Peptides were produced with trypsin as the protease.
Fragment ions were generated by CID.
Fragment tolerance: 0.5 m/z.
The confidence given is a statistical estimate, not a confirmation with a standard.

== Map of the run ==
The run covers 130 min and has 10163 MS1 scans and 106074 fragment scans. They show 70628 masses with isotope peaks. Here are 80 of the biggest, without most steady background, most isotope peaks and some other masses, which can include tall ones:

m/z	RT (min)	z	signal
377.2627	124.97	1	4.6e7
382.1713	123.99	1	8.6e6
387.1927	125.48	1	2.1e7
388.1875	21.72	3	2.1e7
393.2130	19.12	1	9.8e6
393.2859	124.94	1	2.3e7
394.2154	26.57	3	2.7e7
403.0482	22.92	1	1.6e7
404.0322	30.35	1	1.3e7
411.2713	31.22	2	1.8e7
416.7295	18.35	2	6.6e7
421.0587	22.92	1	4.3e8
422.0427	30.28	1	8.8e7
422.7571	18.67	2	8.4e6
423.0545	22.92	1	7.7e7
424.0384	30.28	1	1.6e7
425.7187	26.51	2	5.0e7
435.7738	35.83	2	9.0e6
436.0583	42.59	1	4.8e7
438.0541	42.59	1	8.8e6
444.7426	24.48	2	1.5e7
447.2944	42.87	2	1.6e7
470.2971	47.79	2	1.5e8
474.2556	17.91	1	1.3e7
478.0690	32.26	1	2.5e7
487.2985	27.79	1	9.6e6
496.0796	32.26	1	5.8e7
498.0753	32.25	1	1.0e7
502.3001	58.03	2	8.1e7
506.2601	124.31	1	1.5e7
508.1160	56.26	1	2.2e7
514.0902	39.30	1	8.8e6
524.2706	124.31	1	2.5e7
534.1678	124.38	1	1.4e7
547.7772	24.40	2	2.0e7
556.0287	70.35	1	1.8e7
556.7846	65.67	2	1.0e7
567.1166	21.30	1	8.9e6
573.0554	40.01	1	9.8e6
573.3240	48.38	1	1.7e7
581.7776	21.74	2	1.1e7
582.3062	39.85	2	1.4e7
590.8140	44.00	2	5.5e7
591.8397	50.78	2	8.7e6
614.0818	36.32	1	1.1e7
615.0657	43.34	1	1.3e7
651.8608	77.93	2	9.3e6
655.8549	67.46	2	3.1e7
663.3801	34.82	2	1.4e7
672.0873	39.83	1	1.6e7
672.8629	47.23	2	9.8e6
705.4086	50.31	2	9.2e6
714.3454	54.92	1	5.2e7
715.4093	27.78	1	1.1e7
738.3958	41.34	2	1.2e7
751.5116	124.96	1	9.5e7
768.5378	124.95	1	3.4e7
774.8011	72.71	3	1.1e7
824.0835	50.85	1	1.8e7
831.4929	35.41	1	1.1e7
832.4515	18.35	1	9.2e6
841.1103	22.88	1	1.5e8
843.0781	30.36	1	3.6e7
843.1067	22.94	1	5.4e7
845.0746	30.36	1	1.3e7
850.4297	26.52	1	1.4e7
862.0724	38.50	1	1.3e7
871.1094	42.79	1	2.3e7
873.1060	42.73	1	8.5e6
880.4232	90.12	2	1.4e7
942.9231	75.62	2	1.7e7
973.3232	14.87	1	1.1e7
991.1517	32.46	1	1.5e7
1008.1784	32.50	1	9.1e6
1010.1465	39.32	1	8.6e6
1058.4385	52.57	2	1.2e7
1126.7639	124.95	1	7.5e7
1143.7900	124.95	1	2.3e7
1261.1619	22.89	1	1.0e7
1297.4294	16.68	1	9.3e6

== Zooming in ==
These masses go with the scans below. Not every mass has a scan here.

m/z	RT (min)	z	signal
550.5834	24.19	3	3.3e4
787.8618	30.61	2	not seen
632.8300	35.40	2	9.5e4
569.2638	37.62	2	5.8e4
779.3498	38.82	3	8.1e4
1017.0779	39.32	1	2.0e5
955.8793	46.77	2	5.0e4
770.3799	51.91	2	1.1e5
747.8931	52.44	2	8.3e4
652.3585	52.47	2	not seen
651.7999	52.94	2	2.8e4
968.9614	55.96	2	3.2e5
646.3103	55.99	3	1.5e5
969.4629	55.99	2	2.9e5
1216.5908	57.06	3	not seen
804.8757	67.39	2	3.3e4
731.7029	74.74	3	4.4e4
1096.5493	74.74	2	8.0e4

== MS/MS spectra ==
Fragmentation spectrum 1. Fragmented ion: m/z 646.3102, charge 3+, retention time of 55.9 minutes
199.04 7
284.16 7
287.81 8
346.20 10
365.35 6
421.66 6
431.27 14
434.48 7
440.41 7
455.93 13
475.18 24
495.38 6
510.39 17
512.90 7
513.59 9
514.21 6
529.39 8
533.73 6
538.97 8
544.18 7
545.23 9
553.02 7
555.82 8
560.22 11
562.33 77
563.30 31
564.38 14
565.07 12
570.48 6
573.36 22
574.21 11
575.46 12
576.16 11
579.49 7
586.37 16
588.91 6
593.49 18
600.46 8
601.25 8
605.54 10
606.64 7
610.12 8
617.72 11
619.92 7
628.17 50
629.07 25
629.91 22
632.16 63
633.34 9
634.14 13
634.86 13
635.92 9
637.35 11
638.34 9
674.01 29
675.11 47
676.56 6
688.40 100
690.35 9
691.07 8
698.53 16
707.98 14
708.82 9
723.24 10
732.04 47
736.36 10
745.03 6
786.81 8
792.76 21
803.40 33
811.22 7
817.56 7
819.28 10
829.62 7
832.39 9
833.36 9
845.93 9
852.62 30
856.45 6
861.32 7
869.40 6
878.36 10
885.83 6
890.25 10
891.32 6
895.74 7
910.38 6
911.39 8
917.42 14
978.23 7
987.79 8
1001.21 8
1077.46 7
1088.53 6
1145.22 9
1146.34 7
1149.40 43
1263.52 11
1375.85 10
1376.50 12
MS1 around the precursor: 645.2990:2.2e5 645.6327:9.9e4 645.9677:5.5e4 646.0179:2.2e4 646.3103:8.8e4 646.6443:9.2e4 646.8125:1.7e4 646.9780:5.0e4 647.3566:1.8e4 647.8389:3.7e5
Best candidate: TQETLTEGC[Carbamidomethyl]ELISEAQK
Match confidence: high, 99%
Peaks accounted for:
mz,ion
688.40,b12^2+
562.33,y5
632.16,y11^2+ or b11^2+
732.04,b13^2+
675.11,y6
1149.40,b10
803.40,b7
563.30,y5 13C
475.18,y4
573.36,b5
917.42,y8
575.46,b10^2+
574.21,b5 13C
1263.52,y11
346.20,y3
545.23,y5-NH3 or a5
544.18,y5-H2O
1077.46,y9
421.66,b8-H2O^2+

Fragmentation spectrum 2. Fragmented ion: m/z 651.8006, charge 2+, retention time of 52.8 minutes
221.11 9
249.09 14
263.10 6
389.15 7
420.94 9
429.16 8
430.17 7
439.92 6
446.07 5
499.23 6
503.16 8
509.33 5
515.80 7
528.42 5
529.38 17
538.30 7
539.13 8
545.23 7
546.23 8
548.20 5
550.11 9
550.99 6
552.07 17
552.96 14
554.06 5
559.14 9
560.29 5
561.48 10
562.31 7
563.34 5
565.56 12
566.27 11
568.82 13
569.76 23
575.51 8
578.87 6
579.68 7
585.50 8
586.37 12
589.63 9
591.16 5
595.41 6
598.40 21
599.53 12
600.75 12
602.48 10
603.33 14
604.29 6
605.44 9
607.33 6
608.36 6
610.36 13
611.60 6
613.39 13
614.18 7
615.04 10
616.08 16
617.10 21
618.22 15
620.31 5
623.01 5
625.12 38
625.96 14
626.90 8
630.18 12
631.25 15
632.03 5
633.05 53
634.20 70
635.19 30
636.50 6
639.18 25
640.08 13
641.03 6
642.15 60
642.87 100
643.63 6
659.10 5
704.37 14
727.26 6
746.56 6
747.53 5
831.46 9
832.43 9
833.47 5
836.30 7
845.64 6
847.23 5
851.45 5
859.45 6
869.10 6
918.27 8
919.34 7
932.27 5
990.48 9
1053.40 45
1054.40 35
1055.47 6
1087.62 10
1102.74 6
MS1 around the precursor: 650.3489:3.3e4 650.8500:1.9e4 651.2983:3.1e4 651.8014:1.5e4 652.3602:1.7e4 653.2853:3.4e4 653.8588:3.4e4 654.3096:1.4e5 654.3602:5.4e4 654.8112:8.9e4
Best candidate: TFSDFEEAVEK isolated at M+1
Match confidence: low, 50%
Peaks accounted for:
mz,ion
642.15,p-H2O^2+
1053.40,y9
1054.40,y9 13C
598.40,b5
704.37,y6
249.09,b2
600.75,y10^2+
221.11,a2
575.51,y5
727.26,b6
851.45,y7

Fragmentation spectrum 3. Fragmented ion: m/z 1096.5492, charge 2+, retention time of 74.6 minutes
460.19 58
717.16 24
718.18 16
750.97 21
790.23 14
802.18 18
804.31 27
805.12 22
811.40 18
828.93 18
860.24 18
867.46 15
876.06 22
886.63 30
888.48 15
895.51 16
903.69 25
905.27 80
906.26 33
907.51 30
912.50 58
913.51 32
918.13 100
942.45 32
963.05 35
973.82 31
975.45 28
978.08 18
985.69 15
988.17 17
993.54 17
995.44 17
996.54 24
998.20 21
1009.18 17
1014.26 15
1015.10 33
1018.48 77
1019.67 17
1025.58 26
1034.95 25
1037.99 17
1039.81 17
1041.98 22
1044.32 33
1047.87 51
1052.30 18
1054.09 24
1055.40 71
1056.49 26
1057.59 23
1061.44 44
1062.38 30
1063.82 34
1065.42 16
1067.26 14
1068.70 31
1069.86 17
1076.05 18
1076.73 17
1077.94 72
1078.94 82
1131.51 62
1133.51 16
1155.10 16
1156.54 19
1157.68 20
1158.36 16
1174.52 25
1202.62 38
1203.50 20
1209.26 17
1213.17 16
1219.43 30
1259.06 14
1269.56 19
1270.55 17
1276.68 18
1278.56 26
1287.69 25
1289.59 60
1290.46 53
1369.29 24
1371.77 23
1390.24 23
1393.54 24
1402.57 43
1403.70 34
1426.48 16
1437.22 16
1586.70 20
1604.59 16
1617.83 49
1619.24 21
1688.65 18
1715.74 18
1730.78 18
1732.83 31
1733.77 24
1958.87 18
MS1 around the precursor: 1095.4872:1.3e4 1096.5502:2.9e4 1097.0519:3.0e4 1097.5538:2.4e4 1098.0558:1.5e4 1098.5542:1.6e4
Best candidate: SDTGTISQLSALLTSEQPESK
Match confidence: high, 99%
Peaks accounted for:
mz,ion
905.27,y8
1018.48,y9
1131.51,y10
1289.59,y12
460.19,y4
1290.46,y12 13C
1617.83,y15
1061.44,b11
1402.57,y13
1202.62,y11
1403.70,y13 13C
906.26,y8 13C
1732.83,b17
1062.38,b11 13C
804.31,y7
1287.69,b13
1174.52,b12
1733.77,b17 13C
717.16,y6
1203.50,y11 13C
1586.70,b16-H2O
1156.54,b12-H2O
1269.56,b13-H2O
1715.74,b17-NH3
1958.87,b19
1730.78,y16
1019.67,y9 13C
995.44,y19^2+
1604.59,b16
790.23,b8

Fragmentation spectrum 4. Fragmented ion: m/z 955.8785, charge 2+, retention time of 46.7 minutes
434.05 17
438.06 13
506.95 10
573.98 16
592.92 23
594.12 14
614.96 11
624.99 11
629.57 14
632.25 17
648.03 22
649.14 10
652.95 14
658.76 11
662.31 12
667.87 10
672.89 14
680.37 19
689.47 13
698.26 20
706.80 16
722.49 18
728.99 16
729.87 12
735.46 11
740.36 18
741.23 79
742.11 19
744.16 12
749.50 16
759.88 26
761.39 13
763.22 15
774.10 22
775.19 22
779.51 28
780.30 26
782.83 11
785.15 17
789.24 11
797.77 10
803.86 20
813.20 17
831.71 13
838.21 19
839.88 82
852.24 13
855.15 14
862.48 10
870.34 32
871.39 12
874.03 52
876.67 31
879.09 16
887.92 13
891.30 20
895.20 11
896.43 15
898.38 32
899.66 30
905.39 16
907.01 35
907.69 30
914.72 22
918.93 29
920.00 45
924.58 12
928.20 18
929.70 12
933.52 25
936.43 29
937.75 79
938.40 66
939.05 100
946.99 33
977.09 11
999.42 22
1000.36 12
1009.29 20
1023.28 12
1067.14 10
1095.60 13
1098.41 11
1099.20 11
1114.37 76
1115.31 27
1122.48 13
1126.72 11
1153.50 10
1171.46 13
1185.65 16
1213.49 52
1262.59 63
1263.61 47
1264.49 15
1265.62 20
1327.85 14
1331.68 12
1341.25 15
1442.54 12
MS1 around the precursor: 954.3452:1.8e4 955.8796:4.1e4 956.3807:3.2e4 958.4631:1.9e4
Best candidate: TMYSNTVDEEC[Carbamidomethyl]FDSGR
Match confidence: high, 99%
Peaks accounted for:
mz,ion
839.88,y14^2+
741.23,y6
1114.37,y9
1213.49,y10
946.99,p-H2O^2+
870.34,y7
1115.31,y9 13C
999.42,y8
698.26,b6
742.11,y6 13C
680.37,b6-H2O
434.05,y4
1000.36,y8 13C
871.39,y7 13C
1153.50,b10-NH3

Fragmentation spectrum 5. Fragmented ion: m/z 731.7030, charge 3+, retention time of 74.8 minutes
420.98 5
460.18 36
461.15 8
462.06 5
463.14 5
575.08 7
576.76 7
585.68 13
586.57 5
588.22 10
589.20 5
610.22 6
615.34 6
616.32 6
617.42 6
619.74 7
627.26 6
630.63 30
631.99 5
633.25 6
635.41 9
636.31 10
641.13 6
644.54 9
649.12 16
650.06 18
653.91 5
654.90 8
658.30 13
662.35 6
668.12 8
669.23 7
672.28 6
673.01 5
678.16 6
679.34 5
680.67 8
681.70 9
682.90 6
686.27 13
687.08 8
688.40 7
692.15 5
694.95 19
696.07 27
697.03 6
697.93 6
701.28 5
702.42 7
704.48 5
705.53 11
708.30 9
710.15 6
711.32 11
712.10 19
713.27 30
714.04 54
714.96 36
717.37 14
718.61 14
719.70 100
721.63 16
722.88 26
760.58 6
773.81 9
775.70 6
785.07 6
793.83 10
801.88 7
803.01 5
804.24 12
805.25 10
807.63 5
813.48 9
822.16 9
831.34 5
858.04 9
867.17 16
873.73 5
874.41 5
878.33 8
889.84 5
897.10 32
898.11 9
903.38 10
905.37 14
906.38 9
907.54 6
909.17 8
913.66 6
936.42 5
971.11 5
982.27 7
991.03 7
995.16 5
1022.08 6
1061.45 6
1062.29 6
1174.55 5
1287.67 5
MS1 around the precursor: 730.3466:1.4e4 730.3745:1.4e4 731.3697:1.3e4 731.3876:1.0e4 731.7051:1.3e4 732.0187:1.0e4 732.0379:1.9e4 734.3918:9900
Best candidate: SDTGTISQLSALLTSEQPESK isolated at M+1
Match confidence: fairly high, 90%
Peaks accounted for:
mz,ion
460.18,y4
694.95,b14^2+
867.17,b17^2+
905.37,y8
717.37,y6
804.24,y7
588.22,y5
903.38,b9
793.83,b16-H2O^2+
858.04,b17-H2O^2+
644.54,b13^2+
906.38,y8 13C
635.41,b13-H2O^2+
461.15,y4 13C
1061.45,b11
662.35,b7
1287.67,b13
1174.55,b12
589.20,y5 13C

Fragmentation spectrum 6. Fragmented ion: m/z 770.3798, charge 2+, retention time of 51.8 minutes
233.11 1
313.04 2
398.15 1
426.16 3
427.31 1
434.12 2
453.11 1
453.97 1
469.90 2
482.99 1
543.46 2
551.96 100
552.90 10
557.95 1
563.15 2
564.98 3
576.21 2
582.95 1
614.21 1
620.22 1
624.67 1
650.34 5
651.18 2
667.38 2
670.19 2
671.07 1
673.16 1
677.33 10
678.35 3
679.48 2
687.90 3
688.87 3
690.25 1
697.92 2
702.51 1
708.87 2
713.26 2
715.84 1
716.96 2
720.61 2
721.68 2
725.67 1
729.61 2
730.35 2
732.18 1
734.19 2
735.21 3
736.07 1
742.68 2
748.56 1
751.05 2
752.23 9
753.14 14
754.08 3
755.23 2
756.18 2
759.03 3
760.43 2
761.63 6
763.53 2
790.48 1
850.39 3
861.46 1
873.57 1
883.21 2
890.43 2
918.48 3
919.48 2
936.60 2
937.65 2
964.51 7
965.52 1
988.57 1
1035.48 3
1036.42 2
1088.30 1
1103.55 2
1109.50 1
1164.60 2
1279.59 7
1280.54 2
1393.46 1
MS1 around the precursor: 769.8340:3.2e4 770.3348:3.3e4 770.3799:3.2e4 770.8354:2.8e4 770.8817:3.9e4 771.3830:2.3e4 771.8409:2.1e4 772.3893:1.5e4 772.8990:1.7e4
Best candidate: FIDEANSLSESISK
Match confidence: high, 99%
Peaks accounted for:
mz,ion
1279.59,y12
964.51,y9
650.34,y6
687.90,y13-H2O^2+
850.39,y8
1035.48,y10
1036.42,y10 13C
563.15,y5
1164.60,y11
760.43,b7-NH3
1280.54,y12 13C
651.18,y6 13C
965.52,y9 13C

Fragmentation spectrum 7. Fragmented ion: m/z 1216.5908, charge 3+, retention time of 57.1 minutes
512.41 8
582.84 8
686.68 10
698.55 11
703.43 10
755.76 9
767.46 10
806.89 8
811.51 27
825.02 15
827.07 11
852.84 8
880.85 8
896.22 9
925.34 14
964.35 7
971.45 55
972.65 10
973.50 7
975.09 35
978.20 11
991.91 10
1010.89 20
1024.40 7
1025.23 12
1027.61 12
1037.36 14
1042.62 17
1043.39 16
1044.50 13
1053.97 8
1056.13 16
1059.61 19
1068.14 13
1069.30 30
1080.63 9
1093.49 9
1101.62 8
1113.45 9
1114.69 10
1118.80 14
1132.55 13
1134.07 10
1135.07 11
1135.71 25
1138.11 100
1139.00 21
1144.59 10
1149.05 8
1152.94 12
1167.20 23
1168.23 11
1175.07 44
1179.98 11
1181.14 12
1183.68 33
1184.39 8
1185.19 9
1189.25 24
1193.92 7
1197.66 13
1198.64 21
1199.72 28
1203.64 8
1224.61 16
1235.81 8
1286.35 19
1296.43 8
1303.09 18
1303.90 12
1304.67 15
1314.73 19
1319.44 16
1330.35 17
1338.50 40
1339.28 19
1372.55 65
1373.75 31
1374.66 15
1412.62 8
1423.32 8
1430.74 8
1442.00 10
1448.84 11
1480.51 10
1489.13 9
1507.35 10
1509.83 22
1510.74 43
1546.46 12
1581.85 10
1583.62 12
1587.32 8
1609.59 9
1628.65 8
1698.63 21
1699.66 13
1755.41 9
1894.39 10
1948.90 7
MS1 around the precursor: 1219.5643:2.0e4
Best candidate: EVAVEEKEEEAEPSAAPAEAAPVEAAAPAAEVVEEK isolated at M+1
Match confidence: fairly high, 90%
Peaks accounted for:
mz,ion
1138.11,y24^2+
1372.55,b12
971.45,y9
1338.50,b27^2+
975.09,y20^2+
1069.30,b21^2+
1509.83,y15
1698.63,b16
1010.89,y21^2+
1303.09,b26^2+ or y27^2+
1042.62,y10
1699.66,b16 13C
686.68,b12^2+
972.65,y9 13C
1113.45,y11
1609.59,b15-H2O
1184.39,y12
1412.62,y14
1948.90,y20
1024.40,y10-H2O

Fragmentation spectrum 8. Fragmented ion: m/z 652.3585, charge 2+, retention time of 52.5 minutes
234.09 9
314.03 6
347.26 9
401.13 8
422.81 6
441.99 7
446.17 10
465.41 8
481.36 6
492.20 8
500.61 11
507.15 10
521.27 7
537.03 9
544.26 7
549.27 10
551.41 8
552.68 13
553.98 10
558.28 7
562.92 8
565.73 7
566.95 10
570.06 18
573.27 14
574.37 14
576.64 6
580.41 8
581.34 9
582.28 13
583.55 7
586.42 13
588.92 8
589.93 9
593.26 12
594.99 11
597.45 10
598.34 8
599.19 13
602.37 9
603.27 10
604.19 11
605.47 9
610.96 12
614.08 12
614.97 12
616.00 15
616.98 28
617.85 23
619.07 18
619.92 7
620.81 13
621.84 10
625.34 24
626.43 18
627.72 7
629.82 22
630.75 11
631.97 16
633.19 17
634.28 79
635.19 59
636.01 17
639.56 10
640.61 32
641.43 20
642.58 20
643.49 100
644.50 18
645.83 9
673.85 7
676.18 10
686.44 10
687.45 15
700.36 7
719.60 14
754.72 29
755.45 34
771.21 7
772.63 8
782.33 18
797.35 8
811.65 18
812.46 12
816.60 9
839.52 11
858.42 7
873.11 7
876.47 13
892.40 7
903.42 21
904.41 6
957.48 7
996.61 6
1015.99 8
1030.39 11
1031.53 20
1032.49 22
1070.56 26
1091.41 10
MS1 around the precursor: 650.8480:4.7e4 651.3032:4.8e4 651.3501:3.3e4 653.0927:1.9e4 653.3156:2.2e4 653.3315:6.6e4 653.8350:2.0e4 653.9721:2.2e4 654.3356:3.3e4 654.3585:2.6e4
Best candidate: ATVESEIQVLSK
Match confidence: high, 99%
Peaks accounted for:
mz,ion
643.49,p-H2O^2+
616.98,y11^2+ or b6
1070.56,b10
1032.49,y9
903.42,y8
687.45,y6
599.19,b6-H2O
446.17,y4
816.60,y7
347.26,y3
234.09,y2
401.13,b4
858.42,b8
957.48,b9
904.41,y8 13C

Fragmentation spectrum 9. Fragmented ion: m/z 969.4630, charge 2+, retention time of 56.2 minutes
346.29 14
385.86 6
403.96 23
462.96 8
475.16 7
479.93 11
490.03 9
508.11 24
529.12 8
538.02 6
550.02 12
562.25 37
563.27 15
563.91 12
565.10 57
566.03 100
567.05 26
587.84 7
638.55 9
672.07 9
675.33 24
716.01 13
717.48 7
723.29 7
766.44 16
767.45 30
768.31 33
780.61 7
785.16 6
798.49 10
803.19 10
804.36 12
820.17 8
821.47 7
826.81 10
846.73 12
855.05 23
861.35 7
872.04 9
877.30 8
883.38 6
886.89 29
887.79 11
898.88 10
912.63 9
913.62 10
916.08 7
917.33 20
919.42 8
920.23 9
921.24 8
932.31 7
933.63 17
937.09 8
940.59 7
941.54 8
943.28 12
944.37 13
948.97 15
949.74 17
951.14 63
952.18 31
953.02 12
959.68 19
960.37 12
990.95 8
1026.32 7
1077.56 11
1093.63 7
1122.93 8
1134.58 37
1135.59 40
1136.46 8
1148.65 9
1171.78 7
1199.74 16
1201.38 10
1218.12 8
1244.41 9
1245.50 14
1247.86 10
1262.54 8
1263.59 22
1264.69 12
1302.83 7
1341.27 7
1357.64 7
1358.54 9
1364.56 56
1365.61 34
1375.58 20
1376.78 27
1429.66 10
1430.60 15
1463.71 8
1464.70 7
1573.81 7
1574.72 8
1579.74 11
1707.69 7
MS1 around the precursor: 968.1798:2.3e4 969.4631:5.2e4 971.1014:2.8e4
Best candidate: TQETLTEGC[Carbamidomethyl]ELISEAQK isolated at M+1
Match confidence: high, 99%
Peaks accounted for:
mz,ion
1364.56,y12
1134.58,y10
562.25,y5
1365.61,y12 13C
675.33,y6
1263.59,y11
1375.58,b12
917.33,y8
563.27,y5 13C
1245.50,b11-NH3 or y11-H2O
346.29,y3
1264.69,y11 13C
1077.56,y9
803.19,b7
1358.54,b12-NH3
1244.41,b11-H2O
1262.54,b11
1574.72,b14-NH3
1707.69,y15
1357.64,b12-H2O
1573.81,b14-H2O
475.16,y4

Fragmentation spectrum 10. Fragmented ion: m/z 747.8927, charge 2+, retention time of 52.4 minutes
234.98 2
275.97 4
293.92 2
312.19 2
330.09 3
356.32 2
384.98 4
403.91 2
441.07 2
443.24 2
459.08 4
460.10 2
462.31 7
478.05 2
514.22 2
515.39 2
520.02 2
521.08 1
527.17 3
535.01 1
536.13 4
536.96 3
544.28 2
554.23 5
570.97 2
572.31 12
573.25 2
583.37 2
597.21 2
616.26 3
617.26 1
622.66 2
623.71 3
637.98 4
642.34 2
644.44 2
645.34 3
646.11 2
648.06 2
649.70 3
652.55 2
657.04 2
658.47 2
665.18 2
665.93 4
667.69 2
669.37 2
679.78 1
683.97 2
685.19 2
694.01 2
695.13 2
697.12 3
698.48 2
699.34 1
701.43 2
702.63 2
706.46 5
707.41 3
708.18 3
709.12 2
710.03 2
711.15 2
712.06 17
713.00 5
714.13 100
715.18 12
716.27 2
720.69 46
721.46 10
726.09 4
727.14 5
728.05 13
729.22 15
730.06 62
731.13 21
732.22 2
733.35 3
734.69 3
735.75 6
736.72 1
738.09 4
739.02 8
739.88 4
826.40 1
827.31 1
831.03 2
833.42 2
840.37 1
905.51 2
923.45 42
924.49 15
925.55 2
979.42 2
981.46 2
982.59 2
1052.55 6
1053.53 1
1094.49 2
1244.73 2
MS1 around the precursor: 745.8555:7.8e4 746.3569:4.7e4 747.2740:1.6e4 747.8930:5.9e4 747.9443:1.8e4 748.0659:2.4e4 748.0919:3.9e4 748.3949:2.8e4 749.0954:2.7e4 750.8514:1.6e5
Best candidate: ISEIEPPTNPLER
Match confidence: fairly high, 90%
Peaks accounted for:
mz,ion
923.45,y8
924.49,y8 13C
729.22,y6
572.31,b5
462.31,y8^2+
1052.55,y9
554.23,b5-H2O
330.09,b3
981.46,b9
514.22,y4
573.25,b5 13C
1053.53,y9 13C

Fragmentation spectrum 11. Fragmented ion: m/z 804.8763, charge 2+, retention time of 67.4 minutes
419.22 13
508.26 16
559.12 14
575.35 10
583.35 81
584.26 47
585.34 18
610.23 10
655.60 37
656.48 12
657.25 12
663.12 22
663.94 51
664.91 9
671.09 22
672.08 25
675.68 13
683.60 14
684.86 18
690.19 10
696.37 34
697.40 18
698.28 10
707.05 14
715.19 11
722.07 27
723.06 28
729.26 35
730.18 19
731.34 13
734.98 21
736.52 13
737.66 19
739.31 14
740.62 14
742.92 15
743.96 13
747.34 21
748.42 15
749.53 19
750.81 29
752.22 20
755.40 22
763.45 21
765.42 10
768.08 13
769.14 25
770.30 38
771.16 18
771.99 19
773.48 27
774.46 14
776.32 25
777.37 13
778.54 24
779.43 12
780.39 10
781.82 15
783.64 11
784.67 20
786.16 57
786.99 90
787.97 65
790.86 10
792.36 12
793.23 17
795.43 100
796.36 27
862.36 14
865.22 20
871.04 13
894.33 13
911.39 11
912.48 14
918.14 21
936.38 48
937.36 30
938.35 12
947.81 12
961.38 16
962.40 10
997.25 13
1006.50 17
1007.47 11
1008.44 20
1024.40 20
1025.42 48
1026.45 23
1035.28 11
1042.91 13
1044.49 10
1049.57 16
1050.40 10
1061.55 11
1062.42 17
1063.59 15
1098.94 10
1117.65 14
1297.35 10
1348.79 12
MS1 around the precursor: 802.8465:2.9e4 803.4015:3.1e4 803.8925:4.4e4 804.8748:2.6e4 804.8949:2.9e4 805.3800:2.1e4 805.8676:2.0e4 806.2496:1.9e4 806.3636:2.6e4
Best candidate: IENDSIC[Carbamidomethyl]IEDLMR isolated at M+1
Match confidence: low, 40%
Peaks accounted for:
mz,ion
795.43,p-H2O^2+
936.38,y7
937.36,y7 13C
776.32,y6
663.12,y5
1049.57,y8
559.12,b5
419.22,y3
777.37,y6 13C
1050.40,y8 13C

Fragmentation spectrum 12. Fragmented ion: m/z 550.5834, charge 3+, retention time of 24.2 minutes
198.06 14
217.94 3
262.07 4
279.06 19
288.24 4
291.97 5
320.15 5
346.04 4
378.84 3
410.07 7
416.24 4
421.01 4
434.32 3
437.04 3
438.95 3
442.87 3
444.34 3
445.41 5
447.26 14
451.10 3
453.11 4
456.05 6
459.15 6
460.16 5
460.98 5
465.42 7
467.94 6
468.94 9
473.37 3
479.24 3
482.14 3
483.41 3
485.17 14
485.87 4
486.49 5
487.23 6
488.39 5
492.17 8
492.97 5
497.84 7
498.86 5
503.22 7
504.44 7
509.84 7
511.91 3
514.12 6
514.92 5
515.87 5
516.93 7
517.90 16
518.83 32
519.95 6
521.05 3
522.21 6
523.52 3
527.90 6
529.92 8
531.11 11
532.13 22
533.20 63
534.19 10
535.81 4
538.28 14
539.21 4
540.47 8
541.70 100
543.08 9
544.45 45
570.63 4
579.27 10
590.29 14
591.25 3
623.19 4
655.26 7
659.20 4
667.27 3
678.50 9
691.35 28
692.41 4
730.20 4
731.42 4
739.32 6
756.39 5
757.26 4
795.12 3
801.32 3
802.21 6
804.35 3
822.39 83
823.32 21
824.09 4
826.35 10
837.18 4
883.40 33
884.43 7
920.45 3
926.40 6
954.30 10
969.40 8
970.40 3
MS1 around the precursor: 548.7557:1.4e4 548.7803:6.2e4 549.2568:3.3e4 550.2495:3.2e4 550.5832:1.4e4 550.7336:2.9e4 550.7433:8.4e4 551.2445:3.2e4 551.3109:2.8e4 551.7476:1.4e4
Best candidate: KQADTDAYTYSEEK isolated at M+1
Match confidence: low, 40%
Peaks accounted for:
mz,ion
447.26,b8^2+
579.27,b10^2+
678.50,b12-H2O^2+
492.17,y4
655.26,y5
756.39,y6
659.20,b6

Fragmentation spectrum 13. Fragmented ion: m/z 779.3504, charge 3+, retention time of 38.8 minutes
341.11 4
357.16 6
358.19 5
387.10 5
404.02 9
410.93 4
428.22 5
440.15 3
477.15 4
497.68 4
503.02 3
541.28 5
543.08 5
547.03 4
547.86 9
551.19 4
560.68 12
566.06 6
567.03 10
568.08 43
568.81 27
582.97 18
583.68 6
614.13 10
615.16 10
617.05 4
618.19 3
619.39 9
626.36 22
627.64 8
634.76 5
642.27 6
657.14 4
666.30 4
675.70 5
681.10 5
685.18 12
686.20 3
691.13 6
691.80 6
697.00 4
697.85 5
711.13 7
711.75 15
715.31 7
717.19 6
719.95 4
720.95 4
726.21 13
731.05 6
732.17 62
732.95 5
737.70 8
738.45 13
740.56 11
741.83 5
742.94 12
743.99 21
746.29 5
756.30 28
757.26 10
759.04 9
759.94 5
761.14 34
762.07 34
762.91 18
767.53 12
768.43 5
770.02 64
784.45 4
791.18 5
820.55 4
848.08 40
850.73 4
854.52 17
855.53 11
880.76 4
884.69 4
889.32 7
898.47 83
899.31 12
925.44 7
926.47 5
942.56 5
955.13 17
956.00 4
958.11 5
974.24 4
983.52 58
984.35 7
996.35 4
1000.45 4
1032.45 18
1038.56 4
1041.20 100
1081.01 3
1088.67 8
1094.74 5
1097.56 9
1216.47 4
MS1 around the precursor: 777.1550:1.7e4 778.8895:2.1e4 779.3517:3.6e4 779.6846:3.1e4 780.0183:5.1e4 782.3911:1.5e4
Best candidate: AAIDGLTNTEDDDGKEN[Deamidated]GDASVK
Match confidence: fairly high, 95%
Peaks accounted for:
mz,ion
1041.20,y20^2+
898.47,y17^2+
732.17,y21^3+
983.52,y19^2+
848.08,y16^2+
756.30,b8
955.13,y18^2+
738.45,b8-H2O
560.68,y11^2+
740.56,y14^2+
757.26,b8 13C
1097.56,y21^2+
404.02,y4
759.04,b15^2+
642.27,b7
428.22,b5
541.28,b6
1216.47,b12

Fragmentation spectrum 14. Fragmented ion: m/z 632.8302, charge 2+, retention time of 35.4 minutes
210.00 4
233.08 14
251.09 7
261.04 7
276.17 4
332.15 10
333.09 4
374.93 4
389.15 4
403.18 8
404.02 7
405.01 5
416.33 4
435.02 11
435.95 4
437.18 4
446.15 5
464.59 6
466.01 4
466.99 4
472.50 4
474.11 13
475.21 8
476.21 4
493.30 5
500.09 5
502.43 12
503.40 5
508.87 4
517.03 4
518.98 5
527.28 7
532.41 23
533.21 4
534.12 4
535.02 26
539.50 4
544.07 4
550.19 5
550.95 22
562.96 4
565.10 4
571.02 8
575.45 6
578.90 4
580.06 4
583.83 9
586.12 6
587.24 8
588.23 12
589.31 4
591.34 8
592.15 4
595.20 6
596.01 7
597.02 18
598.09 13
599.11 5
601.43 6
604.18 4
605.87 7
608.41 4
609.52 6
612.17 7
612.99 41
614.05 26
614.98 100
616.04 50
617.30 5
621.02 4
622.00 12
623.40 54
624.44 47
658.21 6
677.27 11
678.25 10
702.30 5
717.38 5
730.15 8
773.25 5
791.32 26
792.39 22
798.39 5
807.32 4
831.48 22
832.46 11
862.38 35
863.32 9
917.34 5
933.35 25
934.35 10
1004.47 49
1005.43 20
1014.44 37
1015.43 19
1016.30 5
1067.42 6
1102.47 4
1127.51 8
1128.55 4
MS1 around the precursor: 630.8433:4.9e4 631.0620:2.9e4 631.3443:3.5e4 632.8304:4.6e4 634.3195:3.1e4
Best candidate: FLAAANSNSLEK
Match confidence: high, 99%
Peaks accounted for:
mz,ion
623.40,p-H2O^2+
1004.47,y10
862.38,y8
791.32,y7
933.35,y9
1005.43,y10 13C
233.08,a2
474.11,b5
588.23,b6
677.27,y6
934.35,y9 13C
332.15,b3
863.32,y8 13C
403.18,b4
261.04,b2
658.21,b7-NH3
446.15,a5
773.25,y7-H2O
589.31,b6 13C
476.21,y4
389.15,y3
276.17,y2

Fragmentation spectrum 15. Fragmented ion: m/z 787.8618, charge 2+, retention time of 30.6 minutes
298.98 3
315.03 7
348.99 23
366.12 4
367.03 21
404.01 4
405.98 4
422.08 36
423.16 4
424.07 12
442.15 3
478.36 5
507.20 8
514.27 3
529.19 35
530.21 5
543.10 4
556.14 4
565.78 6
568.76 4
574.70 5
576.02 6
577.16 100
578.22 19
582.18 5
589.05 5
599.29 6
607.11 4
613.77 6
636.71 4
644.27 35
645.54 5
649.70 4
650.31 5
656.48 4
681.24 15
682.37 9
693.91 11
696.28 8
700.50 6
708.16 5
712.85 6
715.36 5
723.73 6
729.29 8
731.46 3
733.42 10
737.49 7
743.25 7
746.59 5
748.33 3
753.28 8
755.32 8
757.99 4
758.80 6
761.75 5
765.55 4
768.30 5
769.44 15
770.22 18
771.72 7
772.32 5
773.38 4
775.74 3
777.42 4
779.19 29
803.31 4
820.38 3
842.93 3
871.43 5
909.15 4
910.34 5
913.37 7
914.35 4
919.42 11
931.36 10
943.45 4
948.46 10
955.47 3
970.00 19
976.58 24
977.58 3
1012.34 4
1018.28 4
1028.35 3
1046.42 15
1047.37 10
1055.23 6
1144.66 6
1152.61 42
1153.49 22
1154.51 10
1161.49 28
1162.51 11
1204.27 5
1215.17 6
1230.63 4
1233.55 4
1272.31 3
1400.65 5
Best candidate: VNEAGQGFQDPQER
Match confidence: high, 99%
Peaks accounted for:
mz,ion
529.19,y4
644.27,y5
1161.49,y10
976.58,y8
681.24,y12^2+
1046.42,b10
1162.51,y10 13C
919.42,y7
931.36,b9
1047.37,b10 13C
755.32,y6-NH3
913.37,b9-H2O
599.29,b6
772.32,y6
582.18,b6-NH3
530.21,y4 13C
1400.65,b13
803.31,b8
1028.35,b10-H2O
977.58,y8 13C

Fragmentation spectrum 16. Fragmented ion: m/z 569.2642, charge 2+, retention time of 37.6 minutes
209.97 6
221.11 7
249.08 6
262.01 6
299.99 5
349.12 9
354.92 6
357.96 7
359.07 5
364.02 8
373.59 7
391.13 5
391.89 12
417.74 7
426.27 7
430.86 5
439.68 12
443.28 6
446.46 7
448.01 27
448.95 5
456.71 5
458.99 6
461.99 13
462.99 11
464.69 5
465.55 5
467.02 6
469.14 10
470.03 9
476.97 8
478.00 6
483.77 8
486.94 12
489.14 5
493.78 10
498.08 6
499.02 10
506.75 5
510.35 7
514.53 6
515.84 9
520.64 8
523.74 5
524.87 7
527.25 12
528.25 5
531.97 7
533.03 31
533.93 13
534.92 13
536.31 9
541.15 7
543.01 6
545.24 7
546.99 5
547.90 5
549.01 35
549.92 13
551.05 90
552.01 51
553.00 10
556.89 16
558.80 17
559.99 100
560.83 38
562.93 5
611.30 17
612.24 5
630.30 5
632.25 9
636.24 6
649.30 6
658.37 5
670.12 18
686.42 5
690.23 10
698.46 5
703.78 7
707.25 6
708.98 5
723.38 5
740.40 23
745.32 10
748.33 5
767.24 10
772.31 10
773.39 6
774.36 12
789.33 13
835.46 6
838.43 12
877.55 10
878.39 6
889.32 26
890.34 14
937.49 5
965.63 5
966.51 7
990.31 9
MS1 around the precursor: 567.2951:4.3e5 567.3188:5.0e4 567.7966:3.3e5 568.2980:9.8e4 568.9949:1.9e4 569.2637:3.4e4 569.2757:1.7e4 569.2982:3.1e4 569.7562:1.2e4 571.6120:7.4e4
Best candidate: FTDYYVSSR
Match confidence: high, 99%
Peaks accounted for:
mz,ion
559.99,p-H2O^2+
889.32,y7
611.30,y5
890.34,y7 13C
789.33,b6
527.25,b4
774.36,y6
690.23,b5
990.31,y8
349.12,y3
221.11,a2
249.08,b2
612.24,y5 13C
528.25,b4 13C

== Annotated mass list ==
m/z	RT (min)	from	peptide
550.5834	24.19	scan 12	KQADTDAYTYSEEK isolated at M+1 (only a guess)
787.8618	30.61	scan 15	VNEAGQGFQDPQER
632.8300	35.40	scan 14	FLAAANSNSLEK
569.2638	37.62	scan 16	FTDYYVSSR
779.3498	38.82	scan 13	AAIDGLTNTEDDDGKEN[Deamidated]GDASVK
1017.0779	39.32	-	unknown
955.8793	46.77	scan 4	TMYSNTVDEEC[Carbamidomethyl]FDSGR
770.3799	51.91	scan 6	FIDEANSLSESISK
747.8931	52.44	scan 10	ISEIEPPTNPLER
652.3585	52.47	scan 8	ATVESEIQVLSK
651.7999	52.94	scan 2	TFSDFEEAVEK isolated at M+1 (uncertain)
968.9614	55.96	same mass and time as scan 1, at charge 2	TQETLTEGC[Carbamidomethyl]ELISEAQK
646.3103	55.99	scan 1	TQETLTEGC[Carbamidomethyl]ELISEAQK
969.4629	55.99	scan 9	TQETLTEGC[Carbamidomethyl]ELISEAQK isolated at M+1
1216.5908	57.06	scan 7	EVAVEEKEEEAEPSAAPAEAAPVEAAAPAAEVVEEK isolated at M+1
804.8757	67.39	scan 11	IENDSIC[Carbamidomethyl]IEDLMR isolated at M+1 (only a guess)
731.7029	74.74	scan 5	SDTGTISQLSALLTSEQPESK isolated at M+1
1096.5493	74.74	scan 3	SDTGTISQLSALLTSEQPESK